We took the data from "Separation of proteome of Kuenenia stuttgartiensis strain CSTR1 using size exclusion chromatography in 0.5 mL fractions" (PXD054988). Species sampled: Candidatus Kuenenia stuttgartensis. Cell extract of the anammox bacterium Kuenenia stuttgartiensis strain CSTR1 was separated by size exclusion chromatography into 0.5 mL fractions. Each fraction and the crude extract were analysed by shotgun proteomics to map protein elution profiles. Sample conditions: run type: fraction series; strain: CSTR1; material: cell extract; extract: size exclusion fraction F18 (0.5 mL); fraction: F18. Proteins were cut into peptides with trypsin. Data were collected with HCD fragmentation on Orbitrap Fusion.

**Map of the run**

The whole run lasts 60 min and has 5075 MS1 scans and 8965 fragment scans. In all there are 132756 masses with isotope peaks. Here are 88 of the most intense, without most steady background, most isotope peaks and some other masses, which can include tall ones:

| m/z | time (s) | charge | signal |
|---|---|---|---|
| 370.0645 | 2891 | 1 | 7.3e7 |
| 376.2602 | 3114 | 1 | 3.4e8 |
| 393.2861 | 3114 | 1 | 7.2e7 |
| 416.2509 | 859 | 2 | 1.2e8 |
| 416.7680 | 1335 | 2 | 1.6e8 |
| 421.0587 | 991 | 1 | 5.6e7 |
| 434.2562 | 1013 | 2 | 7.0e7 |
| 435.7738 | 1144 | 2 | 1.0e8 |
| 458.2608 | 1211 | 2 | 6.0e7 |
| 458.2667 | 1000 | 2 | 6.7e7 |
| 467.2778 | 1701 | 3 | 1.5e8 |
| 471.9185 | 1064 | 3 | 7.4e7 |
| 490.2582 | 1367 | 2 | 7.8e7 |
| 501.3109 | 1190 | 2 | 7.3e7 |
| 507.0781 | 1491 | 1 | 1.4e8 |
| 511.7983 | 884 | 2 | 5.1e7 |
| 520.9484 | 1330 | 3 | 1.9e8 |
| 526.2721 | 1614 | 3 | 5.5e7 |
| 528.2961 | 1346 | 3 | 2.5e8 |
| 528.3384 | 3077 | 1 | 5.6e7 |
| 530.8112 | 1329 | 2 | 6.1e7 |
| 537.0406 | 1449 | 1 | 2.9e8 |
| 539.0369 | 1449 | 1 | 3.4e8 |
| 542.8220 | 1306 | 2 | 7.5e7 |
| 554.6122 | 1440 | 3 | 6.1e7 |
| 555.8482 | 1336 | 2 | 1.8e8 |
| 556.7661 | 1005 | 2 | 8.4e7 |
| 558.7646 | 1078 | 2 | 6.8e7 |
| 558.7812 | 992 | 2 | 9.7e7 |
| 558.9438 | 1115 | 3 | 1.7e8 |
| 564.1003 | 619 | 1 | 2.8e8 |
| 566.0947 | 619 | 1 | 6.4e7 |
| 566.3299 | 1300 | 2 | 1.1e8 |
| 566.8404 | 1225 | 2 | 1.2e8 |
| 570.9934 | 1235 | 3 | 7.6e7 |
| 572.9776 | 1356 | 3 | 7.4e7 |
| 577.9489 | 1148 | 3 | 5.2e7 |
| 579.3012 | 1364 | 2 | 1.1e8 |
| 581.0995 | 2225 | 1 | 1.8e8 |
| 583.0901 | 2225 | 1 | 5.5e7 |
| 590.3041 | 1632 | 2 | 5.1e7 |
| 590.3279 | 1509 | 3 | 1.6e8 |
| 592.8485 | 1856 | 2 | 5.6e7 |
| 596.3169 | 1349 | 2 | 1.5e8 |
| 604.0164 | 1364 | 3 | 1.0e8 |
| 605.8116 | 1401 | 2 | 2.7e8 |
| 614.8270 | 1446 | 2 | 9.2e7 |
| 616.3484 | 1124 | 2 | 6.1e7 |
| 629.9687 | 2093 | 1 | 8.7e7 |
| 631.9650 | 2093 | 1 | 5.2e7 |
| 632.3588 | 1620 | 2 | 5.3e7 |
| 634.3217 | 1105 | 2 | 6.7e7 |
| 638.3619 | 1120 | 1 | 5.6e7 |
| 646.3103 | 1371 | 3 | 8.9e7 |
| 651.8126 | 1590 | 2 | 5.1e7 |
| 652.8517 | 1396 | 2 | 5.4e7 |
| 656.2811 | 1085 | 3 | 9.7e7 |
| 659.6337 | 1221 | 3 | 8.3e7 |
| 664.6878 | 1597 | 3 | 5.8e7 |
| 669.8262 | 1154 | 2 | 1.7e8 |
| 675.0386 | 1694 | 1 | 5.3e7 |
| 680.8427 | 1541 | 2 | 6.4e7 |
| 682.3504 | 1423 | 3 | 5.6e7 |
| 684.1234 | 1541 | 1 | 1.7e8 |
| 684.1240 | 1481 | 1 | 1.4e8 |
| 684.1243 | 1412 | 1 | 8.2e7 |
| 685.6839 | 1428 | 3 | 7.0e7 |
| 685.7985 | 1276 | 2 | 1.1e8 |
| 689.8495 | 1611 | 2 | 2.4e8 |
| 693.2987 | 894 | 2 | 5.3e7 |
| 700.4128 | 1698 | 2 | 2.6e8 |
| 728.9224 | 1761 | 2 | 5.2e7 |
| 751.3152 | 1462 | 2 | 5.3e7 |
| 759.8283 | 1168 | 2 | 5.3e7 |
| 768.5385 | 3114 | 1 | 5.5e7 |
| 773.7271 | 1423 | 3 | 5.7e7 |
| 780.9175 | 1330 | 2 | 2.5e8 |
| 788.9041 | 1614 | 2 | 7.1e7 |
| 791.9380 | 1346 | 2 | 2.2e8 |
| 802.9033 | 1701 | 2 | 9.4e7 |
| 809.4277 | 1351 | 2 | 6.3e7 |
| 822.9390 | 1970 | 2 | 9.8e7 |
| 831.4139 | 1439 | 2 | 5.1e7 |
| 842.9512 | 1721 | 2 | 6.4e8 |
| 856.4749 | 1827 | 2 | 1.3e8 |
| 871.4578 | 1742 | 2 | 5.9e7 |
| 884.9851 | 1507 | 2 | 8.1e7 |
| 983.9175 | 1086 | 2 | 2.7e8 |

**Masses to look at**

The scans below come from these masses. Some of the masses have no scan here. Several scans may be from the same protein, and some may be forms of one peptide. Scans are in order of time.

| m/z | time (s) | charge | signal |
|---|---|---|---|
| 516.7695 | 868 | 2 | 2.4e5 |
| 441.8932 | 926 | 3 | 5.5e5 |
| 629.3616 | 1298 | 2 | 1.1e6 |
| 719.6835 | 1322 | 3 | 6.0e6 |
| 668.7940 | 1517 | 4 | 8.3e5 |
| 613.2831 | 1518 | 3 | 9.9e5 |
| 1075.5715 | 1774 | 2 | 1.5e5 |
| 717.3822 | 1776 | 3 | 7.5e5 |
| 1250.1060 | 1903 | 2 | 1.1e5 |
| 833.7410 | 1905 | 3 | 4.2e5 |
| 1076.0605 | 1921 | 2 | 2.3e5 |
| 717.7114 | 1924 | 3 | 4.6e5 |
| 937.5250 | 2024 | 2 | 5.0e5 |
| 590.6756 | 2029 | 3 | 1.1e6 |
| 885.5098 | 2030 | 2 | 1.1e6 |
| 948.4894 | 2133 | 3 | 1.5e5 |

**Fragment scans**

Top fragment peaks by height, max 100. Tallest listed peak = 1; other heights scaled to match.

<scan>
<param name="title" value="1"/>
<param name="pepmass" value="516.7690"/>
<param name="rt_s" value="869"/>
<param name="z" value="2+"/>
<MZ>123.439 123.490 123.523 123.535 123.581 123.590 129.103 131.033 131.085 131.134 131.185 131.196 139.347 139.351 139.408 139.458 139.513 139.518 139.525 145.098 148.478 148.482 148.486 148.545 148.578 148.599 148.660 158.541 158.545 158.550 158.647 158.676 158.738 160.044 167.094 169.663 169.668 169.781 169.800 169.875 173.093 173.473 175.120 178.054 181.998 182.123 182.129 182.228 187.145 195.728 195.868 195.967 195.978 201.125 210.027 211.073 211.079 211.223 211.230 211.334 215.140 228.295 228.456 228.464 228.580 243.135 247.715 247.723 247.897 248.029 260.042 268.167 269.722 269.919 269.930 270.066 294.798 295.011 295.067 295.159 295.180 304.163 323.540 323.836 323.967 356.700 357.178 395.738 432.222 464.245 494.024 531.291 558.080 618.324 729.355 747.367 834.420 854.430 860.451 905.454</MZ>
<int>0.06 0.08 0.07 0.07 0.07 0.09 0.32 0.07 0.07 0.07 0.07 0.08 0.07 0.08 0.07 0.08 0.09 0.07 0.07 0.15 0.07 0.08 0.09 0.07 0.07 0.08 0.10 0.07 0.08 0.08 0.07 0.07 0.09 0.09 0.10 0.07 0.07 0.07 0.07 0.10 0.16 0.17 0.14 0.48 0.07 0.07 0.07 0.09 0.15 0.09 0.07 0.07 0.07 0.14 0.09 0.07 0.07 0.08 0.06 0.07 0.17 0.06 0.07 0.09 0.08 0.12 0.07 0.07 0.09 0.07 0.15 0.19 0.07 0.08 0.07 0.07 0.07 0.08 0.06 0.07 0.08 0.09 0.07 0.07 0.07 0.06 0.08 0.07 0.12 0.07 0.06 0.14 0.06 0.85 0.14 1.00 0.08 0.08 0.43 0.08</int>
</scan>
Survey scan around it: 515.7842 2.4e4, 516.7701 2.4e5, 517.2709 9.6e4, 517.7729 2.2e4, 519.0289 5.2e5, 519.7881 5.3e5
Match: ATIESVQER
Estimated confidence: almost certain, 99%
From: Beta-ketoacyl-[acyl-carrier-protein] synthase III (fabH, Q1PYH3, Kuenenia stuttgartiensis)
Fragment assignments:
175.120,y1
304.163,y2
432.222,y3
531.291,y4
618.324,y5
747.367,y6
860.451,y7
173.093,b2
729.355,y6-H2O
268.167,b3-H2O
145.098,a2
357.178,internal-VQE

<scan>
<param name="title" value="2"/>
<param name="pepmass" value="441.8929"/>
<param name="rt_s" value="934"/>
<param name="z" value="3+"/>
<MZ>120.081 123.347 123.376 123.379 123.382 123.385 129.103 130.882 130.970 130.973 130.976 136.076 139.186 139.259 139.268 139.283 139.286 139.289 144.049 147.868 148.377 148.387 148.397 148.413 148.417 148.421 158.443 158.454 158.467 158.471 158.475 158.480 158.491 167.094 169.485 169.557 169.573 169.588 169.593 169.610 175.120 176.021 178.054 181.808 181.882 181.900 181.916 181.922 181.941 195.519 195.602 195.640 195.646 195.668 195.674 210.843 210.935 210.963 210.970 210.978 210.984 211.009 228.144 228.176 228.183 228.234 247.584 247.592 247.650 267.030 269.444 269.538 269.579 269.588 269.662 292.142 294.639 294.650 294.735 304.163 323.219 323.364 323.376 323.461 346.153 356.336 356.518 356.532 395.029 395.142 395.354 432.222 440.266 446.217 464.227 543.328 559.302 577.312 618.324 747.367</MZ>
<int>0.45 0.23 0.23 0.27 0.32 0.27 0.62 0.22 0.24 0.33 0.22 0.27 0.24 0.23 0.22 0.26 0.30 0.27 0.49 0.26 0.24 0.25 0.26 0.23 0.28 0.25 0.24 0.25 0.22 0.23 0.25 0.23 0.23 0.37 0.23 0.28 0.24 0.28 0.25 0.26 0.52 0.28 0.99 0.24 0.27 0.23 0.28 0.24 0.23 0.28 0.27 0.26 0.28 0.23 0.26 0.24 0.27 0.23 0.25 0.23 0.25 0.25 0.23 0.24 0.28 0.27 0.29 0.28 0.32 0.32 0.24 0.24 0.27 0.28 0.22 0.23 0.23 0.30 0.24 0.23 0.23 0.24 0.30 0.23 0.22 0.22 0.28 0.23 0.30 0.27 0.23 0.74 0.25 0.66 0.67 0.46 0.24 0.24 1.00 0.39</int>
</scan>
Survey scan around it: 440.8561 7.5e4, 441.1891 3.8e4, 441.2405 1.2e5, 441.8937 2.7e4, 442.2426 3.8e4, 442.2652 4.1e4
Match: H[Carbamidomethyl]PATIESVQER
Estimated confidence: less likely, 35%
Lower-ranked matches: [Carbamidomethyl]-HPATIESVQER (less likely, 35%)
From: Beta-ketoacyl-[acyl-carrier-protein] synthase III (fabH, Q1PYH3, Kuenenia stuttgartiensis), if the peptide is right
Fragment assignments, taking the likeliest candidate:
175.120,y1
304.163,y2
432.222,y3
618.324,y5
747.367,y6
292.142,b2
464.227,b4
577.312,b5
446.217,b4-H2O
559.302,b5-H2O
167.094,a1

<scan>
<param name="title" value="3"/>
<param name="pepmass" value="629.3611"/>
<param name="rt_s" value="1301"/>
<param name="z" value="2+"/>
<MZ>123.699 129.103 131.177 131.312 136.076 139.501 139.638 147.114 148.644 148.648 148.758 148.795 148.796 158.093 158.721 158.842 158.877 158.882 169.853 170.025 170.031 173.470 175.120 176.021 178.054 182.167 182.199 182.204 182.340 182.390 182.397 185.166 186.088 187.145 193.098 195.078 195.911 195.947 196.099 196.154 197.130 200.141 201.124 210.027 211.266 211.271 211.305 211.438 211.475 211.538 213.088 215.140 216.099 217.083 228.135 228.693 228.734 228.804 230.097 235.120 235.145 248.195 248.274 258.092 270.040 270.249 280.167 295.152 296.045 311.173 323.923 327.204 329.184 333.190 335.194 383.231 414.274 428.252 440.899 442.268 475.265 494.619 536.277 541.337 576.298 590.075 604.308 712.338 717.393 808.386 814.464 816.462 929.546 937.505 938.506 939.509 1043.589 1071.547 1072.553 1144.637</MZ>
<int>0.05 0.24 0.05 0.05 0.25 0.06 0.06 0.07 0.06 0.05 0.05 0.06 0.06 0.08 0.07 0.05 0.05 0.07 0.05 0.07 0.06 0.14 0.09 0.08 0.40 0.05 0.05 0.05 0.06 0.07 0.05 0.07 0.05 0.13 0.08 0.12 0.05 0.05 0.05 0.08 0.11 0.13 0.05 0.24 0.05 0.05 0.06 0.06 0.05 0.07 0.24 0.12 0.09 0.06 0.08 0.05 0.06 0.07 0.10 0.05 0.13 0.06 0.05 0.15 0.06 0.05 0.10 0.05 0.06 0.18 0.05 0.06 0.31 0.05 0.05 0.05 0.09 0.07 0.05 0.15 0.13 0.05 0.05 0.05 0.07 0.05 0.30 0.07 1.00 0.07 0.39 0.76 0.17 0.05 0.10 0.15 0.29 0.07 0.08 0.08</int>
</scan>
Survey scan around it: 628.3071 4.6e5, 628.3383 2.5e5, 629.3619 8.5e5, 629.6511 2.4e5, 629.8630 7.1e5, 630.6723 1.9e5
Match: ITNLVIETAQR
Estimated confidence: almost certain, 99%
From: Beta-ketoacyl-[acyl-carrier-protein] synthase III (fabH, Q1PYH3, Kuenenia stuttgartiensis)
Fragment assignments:
175.120,y1
475.265,y4
604.308,y5
717.393,y6
816.462,y7
929.546,y8
1043.589,y9
1144.637,y10
215.140,b2
329.184,b3
442.268,b4
541.337,b5
158.093,y1-NH3
197.130,b2-H2O
311.173,b3-H2O
187.145,a2
414.274,a4
327.204,internal-NLV
428.252,internal-TNLV

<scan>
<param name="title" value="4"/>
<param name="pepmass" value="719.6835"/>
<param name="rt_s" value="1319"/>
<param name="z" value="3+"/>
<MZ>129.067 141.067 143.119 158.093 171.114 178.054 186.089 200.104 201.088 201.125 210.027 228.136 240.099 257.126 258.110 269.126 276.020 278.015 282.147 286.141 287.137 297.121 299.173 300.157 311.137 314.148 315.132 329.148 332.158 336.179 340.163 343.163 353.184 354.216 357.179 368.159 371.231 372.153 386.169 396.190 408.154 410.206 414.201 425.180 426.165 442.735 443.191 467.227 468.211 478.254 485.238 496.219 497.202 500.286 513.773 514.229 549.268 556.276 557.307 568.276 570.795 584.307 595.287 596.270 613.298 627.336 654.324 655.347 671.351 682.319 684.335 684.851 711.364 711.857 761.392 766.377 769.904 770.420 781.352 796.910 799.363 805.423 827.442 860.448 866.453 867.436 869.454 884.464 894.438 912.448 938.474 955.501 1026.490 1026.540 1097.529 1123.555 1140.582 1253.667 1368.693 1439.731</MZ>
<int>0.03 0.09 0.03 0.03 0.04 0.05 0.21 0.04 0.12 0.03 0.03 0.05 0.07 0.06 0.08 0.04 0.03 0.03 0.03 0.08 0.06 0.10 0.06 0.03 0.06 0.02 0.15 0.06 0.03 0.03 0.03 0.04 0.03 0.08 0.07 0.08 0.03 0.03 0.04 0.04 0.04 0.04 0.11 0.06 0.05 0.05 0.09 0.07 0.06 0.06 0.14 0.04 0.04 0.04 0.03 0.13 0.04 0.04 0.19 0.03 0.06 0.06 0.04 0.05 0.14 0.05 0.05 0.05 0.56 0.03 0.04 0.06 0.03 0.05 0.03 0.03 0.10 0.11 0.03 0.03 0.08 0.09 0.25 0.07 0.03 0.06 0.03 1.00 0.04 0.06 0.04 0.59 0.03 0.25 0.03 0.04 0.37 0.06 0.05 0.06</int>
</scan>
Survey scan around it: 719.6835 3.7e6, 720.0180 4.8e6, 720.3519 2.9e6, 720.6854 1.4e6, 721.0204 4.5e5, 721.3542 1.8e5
Match: no reliable match

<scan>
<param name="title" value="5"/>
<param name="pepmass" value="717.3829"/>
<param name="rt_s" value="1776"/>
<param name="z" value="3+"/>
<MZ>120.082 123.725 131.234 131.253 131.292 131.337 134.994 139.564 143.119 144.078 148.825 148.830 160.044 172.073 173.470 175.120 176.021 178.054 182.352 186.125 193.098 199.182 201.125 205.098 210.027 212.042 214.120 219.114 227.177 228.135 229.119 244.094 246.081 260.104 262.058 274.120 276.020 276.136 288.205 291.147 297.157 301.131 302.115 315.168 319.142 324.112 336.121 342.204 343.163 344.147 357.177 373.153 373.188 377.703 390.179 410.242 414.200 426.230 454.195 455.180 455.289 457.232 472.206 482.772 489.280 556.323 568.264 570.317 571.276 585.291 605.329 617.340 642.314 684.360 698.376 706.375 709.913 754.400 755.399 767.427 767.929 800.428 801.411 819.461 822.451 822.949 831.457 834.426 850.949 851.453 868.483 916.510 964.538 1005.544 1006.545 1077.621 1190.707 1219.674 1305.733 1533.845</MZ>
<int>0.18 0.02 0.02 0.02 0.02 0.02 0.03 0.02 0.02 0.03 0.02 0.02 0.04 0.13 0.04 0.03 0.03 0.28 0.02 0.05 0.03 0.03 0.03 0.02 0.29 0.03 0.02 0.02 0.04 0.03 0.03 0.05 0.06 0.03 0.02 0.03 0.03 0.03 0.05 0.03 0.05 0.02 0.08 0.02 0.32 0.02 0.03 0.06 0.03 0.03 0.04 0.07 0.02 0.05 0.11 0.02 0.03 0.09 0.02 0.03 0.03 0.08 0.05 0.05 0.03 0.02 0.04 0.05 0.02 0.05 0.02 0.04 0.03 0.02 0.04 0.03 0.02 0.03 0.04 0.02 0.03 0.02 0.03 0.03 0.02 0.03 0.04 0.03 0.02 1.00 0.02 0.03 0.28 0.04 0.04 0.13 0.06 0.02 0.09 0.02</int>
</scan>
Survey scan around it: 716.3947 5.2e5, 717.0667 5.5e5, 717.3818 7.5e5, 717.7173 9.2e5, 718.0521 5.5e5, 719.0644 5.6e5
Match: NGFAVQDIDLIIPHQSNLR
Estimated confidence: almost certain, 99%
From: Beta-ketoacyl-[acyl-carrier-protein] synthase III (fabH, Q1PYH3, Kuenenia stuttgartiensis)
Fragment assignments:
175.120,y1
288.205,y2
489.280,y4
617.340,y5
754.400,y6
377.703,y6(2+)
851.453,y7
426.230,y7(2+)
964.538,y8
482.772,y8(2+)
1077.621,y9
1190.707,y10
1305.733,y11
709.913,y12(2+)
1533.845,y13
767.427,y13(2+)
831.457,y14(2+)
916.510,y16(2+)
172.073,b2
319.142,b3
390.179,b4
834.426,y7-NH3
822.451,y14-H2O(2+)
822.949,y14-NH3(2+)
301.131,b3-H2O
302.115,b3-NH3
373.153,b4-NH3
144.078,a2
291.147,a3
199.182,internal-LI-CO
201.125,internal-DI-CO
205.098,internal-GF
219.114,internal-FA
227.177,internal-LI
228.135,internal-VQ
229.119,internal-DI
244.094,internal-QD
276.136,internal-GFA
297.157,internal-SNL-H2O
315.168,internal-SNL
342.204,internal-IDL
343.163,internal-VQD
344.147,internal-DID
357.177,internal-QDI
414.200,internal-AVQD
455.289,internal-IDLI
457.232,internal-DIDL
472.206,internal-QDID
120.082,F immonium
767.929,y13(2+) isotope

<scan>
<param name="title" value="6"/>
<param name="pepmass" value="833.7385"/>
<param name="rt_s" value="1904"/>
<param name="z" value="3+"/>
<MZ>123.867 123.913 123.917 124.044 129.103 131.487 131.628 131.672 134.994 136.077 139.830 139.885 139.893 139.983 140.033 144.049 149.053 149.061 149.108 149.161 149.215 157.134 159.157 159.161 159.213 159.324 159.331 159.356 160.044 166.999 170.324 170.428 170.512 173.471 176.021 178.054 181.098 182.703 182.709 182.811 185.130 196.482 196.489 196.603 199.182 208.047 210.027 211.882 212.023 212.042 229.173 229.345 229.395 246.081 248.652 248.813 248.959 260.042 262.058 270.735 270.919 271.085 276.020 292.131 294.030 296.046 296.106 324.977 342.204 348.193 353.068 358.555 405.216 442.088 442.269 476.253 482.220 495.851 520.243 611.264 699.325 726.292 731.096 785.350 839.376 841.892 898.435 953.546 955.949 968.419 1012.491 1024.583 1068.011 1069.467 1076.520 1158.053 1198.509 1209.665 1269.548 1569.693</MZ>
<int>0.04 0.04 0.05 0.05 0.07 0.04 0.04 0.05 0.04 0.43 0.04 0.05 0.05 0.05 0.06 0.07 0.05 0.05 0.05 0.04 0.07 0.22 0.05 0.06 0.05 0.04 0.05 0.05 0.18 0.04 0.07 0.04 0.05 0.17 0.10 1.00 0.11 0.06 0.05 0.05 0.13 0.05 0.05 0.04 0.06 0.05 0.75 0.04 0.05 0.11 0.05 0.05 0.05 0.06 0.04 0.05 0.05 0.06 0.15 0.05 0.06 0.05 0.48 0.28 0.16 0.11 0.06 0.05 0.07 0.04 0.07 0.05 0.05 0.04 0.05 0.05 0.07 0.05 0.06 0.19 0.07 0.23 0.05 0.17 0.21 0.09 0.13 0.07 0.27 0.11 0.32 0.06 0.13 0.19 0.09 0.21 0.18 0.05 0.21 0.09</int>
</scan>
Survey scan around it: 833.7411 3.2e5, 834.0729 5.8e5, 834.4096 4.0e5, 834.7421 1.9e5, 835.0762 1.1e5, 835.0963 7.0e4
Match: ALYQLDLLGDKAETEIDEFC[Carbamidomethyl]R
Estimated confidence: almost certain, 99%
From: Transcription antitermination protein NusB (nusB, Q1PUX1, Kuenenia stuttgartiensis)
Fragment assignments:
482.220,y3
611.264,y4
726.292,y5
839.376,y6
968.419,y7
1069.467,y8
1198.509,y9
1269.548,y10
699.325,y11(2+)
1569.693,y13
785.350,y13(2+)
841.892,y14(2+)
898.435,y15(2+)
955.949,y16(2+)
1012.491,y17(2+)
1076.520,y18(2+)
1158.053,y19(2+)
185.130,b2
348.193,b3
476.253,b4
1068.011,y18-NH3(2+)
157.134,a2
342.204,internal-LDL
405.216,internal-LYQ
520.243,internal-YQLD
136.077,Y immonium

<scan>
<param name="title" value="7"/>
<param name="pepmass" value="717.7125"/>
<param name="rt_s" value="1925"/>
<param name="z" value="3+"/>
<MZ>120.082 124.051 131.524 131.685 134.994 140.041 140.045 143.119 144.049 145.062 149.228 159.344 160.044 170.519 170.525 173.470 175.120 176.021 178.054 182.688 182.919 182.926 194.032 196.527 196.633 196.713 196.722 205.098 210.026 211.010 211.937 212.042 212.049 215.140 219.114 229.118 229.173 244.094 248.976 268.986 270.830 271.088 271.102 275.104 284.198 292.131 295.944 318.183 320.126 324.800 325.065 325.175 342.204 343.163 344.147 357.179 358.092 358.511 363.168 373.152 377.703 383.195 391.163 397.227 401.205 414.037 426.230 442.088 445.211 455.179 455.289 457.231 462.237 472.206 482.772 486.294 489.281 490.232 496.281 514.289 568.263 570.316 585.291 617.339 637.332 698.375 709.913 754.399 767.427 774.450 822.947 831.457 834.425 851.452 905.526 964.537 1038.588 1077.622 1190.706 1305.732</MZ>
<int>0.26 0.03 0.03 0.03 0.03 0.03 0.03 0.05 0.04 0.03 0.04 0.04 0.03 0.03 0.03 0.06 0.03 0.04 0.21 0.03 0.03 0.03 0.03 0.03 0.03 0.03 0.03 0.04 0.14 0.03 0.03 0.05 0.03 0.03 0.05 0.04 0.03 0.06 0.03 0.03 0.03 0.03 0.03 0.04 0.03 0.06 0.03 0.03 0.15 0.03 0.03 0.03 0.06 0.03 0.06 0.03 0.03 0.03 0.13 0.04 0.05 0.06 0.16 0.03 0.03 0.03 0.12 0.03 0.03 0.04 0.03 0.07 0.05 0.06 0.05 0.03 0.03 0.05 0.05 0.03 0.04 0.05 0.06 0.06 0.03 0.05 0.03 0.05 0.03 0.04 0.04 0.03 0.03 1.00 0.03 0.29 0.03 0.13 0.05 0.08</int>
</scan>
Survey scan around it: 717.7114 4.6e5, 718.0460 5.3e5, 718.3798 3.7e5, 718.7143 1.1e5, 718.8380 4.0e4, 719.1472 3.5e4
Relative to scan 5, the neutral mass is about 0.99 Da heavier. Recurring here: that scan's y8, y8(2+), y9, y10, y11, y12(2+), y13(2+) and y14(2+). Moved by the same mass: that scan's b3 to 320.126, b4 to 391.163.
Match: N[Deamidated]GFAVQDIDLIIPHQSNLR
Estimated confidence: almost certain, 98%
From: Beta-ketoacyl-[acyl-carrier-protein] synthase III (fabH, Q1PYH3, Kuenenia stuttgartiensis)
Fragment assignments:
175.120,y1
489.281,y4
617.339,y5
754.399,y6
377.703,y6(2+)
851.452,y7
426.230,y7(2+)
964.537,y8
482.772,y8(2+)
1077.622,y9
1190.706,y10
1305.732,y11
709.913,y12(2+)
767.427,y13(2+)
831.457,y14(2+)
320.126,b3
391.163,b4
490.232,b5
834.425,y7-NH3
822.947,y14-NH3(2+)
373.152,b4-H2O
145.062,a2
292.131,a3
363.168,a4
462.237,a5
205.098,internal-GF
219.114,internal-FA
229.118,internal-DI
244.094,internal-QD
318.183,internal-FAV
342.204,internal-IDL
343.163,internal-VQD
344.147,internal-DID
357.179,internal-QDI
455.289,internal-IDLI
457.231,internal-DIDL
472.206,internal-QDID
120.082,F immonium

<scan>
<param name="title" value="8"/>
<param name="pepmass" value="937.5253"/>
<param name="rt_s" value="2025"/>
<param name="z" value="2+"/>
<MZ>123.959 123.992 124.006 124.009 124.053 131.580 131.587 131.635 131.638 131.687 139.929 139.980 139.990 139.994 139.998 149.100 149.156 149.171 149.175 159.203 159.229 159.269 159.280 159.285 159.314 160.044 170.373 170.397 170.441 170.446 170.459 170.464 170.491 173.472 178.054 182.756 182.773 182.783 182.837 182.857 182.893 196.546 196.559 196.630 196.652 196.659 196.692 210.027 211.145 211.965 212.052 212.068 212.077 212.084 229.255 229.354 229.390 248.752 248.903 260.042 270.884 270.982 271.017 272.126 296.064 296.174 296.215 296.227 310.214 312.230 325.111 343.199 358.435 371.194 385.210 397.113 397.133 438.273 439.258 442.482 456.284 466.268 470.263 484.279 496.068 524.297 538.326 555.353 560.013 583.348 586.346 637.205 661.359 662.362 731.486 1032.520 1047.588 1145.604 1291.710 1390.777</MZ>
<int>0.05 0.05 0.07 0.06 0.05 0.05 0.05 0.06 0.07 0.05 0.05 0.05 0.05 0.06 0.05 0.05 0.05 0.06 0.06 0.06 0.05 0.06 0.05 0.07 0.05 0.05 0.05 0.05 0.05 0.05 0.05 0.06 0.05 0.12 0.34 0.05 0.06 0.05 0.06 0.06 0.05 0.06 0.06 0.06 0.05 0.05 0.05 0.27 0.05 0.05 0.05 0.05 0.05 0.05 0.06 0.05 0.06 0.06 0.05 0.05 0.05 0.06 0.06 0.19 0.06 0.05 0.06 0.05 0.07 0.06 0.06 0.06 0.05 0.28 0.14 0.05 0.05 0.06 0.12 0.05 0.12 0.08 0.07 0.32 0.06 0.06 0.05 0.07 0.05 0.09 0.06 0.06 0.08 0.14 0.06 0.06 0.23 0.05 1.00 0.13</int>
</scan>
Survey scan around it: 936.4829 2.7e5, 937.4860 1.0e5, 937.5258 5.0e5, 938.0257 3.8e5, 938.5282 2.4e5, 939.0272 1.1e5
Match: GDVVLVPFPFSNQTIIK
Estimated confidence: highly likely, 90%
From: PemK-like protein (KSMBR1_2108, Q1PV99, Kuenenia stuttgartiensis)
Fragment assignments:
1047.588,y9
524.297,y9(2+)
1291.710,y11
1390.777,y12
272.126,b3
371.194,b4
484.279,b5
583.348,b6
466.268,b5-H2O
343.199,a4
456.284,a5
555.353,a6
310.214,internal-LVP
312.230,internal-VVL

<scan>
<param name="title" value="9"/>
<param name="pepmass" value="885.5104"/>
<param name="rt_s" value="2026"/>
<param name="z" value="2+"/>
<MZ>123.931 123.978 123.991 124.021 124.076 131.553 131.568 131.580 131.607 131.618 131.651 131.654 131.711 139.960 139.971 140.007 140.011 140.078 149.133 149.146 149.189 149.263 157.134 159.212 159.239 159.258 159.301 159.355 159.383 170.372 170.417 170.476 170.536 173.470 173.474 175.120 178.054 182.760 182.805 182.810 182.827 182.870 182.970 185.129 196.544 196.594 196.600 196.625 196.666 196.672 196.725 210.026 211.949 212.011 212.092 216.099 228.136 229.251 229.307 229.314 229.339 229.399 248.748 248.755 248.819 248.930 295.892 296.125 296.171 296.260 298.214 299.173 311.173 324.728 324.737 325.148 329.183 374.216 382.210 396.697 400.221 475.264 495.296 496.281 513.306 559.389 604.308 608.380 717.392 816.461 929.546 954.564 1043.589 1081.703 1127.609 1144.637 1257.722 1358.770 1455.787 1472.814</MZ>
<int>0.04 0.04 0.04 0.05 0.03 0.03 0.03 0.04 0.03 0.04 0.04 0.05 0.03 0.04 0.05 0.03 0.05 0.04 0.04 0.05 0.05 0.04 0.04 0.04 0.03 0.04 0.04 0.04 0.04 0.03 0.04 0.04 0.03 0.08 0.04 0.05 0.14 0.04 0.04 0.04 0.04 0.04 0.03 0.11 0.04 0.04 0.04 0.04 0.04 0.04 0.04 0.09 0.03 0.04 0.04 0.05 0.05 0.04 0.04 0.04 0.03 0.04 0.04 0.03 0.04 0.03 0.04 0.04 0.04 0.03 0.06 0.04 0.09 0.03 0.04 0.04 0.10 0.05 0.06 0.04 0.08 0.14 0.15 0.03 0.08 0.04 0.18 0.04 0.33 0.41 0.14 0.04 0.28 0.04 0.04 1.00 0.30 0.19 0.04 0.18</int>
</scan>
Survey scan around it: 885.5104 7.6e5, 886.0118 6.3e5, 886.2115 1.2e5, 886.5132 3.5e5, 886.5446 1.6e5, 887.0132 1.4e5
Relative to scan 3, this peptide measures about 512.30 Da heavier. Recurring here: scan 3's y1, y4, y5, y6, y7, y8, y9 and y10. Shifted by that mass: that scan's b4 to 954.564 (b9 here).
Match: LAINTITNLVIETAQR
Estimated confidence: almost certain, 99%
From: Beta-ketoacyl-[acyl-carrier-protein] synthase III (fabH, Q1PYH3, Kuenenia stuttgartiensis)
Fragment assignments:
175.120,y1
374.216,y3
475.264,y4
604.308,y5
717.392,y6
816.461,y7
929.546,y8
1043.589,y9
1144.637,y10
1257.722,y11
1358.770,y12
1472.814,y13
185.129,b2
298.214,b3
513.306,b5
954.564,b9
1127.609,y10-NH3
1455.787,y13-NH3
495.296,b5-H2O
496.281,b5-NH3
608.380,b6-H2O
157.134,a2
216.099,internal-NT
228.136,internal-IN
299.173,internal-AIN
311.173,internal-INT-H2O
329.183,internal-INT
400.221,internal-AINT

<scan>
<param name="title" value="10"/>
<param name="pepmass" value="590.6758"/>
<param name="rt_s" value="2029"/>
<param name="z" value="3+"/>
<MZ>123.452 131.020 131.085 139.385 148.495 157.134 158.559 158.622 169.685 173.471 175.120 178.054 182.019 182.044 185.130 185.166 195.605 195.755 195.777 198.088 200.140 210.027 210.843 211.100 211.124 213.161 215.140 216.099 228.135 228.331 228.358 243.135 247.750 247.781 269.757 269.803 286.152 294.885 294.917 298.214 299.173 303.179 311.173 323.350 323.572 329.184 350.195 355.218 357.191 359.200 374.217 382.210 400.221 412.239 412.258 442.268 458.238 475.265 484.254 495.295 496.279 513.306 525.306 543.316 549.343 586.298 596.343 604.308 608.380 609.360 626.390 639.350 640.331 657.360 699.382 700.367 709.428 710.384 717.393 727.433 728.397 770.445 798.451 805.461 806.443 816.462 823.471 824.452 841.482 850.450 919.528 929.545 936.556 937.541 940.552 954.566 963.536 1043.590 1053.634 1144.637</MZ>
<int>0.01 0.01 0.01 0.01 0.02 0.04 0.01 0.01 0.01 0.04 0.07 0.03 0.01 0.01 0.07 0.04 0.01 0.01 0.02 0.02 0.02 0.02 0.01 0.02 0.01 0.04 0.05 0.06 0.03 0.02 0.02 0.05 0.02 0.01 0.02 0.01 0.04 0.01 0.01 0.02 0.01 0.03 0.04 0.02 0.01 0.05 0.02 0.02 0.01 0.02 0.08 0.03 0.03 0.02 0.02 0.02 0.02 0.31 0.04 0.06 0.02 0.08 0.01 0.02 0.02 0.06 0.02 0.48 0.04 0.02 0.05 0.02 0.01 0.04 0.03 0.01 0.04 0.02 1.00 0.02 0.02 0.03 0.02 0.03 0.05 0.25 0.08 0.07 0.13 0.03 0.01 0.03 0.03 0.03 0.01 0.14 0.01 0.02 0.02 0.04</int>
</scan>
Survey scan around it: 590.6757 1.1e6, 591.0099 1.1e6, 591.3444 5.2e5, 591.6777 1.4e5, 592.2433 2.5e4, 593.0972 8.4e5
The same neutral mass as scan 9, in a different charge state and at about the same time. Shared peaks include that scan's y3, y4, y5, y6, y7, y8, y9 and y10.
Match: LAINTITNLVIETAQR
Estimated confidence: almost certain, 99%
From: Beta-ketoacyl-[acyl-carrier-protein] synthase III (fabH, Q1PYH3, Kuenenia stuttgartiensis)
Fragment assignments:
175.120,y1
303.179,y2
374.217,y3
475.265,y4
604.308,y5
717.393,y6
359.200,y6(2+)
816.462,y7
929.545,y8
1043.590,y9
1144.637,y10
185.130,b2
298.214,b3
412.258,b4
513.306,b5
626.390,b6
727.433,b7
841.482,b8
954.566,b9
1053.634,b10
286.152,y2-NH3
357.191,y3-NH3
458.238,y4-NH3
586.298,y5-H2O
699.382,y6-H2O
700.367,y6-NH3
350.195,y6-H2O(2+)
798.451,y7-H2O
400.221,y7-NH3(2+)
728.397,y13-NH3(2+)
495.295,b5-H2O
496.279,b5-NH3
608.380,b6-H2O
609.360,b6-NH3
709.428,b7-H2O
823.471,b8-H2O
824.452,b8-NH3
936.556,b9-H2O
937.541,b9-NH3
157.134,a2
185.166,internal-LV-CO
198.088,internal-NT-H2O
200.140,internal-IN-CO
213.161,internal-LV
215.140,internal-TI
216.099,internal-NT
228.135,internal-IN
243.135,internal-IE
299.173,internal-AIN
311.173,internal-INT-H2O
329.184,internal-INT
442.268,internal-INTI

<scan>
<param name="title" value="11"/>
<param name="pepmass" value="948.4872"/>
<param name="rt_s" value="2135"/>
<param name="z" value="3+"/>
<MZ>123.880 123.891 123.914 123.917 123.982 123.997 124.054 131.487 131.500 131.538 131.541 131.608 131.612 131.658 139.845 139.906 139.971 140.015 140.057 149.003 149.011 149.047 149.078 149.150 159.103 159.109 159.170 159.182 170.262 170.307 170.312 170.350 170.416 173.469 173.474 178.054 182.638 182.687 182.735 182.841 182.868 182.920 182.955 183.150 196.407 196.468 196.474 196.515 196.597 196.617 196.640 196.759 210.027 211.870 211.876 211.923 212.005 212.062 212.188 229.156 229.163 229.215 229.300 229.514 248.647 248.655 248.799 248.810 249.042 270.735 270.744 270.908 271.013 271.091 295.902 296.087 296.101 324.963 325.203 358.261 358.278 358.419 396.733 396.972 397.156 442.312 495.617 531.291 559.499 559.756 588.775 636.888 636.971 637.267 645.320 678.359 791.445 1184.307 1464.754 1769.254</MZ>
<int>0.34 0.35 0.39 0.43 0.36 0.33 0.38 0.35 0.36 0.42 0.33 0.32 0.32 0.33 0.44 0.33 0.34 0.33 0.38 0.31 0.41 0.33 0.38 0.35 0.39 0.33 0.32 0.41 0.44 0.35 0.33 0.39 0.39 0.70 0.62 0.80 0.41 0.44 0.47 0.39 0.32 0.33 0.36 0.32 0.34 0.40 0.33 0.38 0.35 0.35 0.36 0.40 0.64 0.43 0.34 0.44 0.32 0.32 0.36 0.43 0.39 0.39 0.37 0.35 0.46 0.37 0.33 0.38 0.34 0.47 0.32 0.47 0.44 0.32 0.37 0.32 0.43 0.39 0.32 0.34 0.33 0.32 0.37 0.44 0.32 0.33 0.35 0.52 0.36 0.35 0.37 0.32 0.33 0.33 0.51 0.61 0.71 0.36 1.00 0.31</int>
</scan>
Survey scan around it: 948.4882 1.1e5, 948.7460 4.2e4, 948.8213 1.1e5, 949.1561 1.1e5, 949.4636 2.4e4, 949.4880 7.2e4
Match: LDQAAPIAEVEELPNYDAIIFGTPTR
Estimated confidence: about even, 60%
From: NAD(P)H dehydrogenase (quinone) (wrbA, Q1Q3M7, Kuenenia stuttgartiensis), if the peptide is right
Fragment assignments:
531.291,y5
678.359,y6
791.445,y7
1464.754,y13

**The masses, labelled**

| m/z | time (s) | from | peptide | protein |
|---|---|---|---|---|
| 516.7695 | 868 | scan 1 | ATIESVQER | fabH |
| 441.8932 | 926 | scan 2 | H[Carbamidomethyl]PATIESVQER (only a guess) | fabH, if the peptide is right |
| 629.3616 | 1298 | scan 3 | ITNLVIETAQR | fabH |
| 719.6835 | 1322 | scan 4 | not assigned | - |
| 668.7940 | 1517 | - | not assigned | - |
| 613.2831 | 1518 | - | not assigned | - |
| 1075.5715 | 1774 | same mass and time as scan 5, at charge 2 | NGFAVQDIDLIIPHQSNLR | fabH |
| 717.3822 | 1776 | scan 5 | NGFAVQDIDLIIPHQSNLR | fabH |
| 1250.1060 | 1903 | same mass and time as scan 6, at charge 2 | ALYQLDLLGDKAETEIDEFC[Carbamidomethyl]R | nusB |
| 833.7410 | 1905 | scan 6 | ALYQLDLLGDKAETEIDEFC[Carbamidomethyl]R | nusB |
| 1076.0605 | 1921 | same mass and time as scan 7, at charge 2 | N[Deamidated]GFAVQDIDLIIPHQSNLR | fabH |
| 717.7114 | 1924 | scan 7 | N[Deamidated]GFAVQDIDLIIPHQSNLR | fabH |
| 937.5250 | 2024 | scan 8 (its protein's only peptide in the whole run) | GDVVLVPFPFSNQTIIK | PemK-like protein (Q1PV99) (rests on one peptide) |
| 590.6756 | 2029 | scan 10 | LAINTITNLVIETAQR | fabH |
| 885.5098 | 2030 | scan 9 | LAINTITNLVIETAQR | fabH |
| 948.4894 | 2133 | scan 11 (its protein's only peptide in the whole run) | LDQAAPIAEVEELPNYDAIIFGTPTR (uncertain) | wrbA, if the peptide is right (rests on one peptide) |

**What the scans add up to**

- Scans 1, 3, 5, 7, 9 and 10: 4 peptides of Beta-ketoacyl-[acyl-carrier-protein] synthase III (fabH, Q1PYH3, Kuenenia stuttgartiensis). These scans cover residues 212-220 and 234-268 of its 336 residues. Scan 2 may belong here too.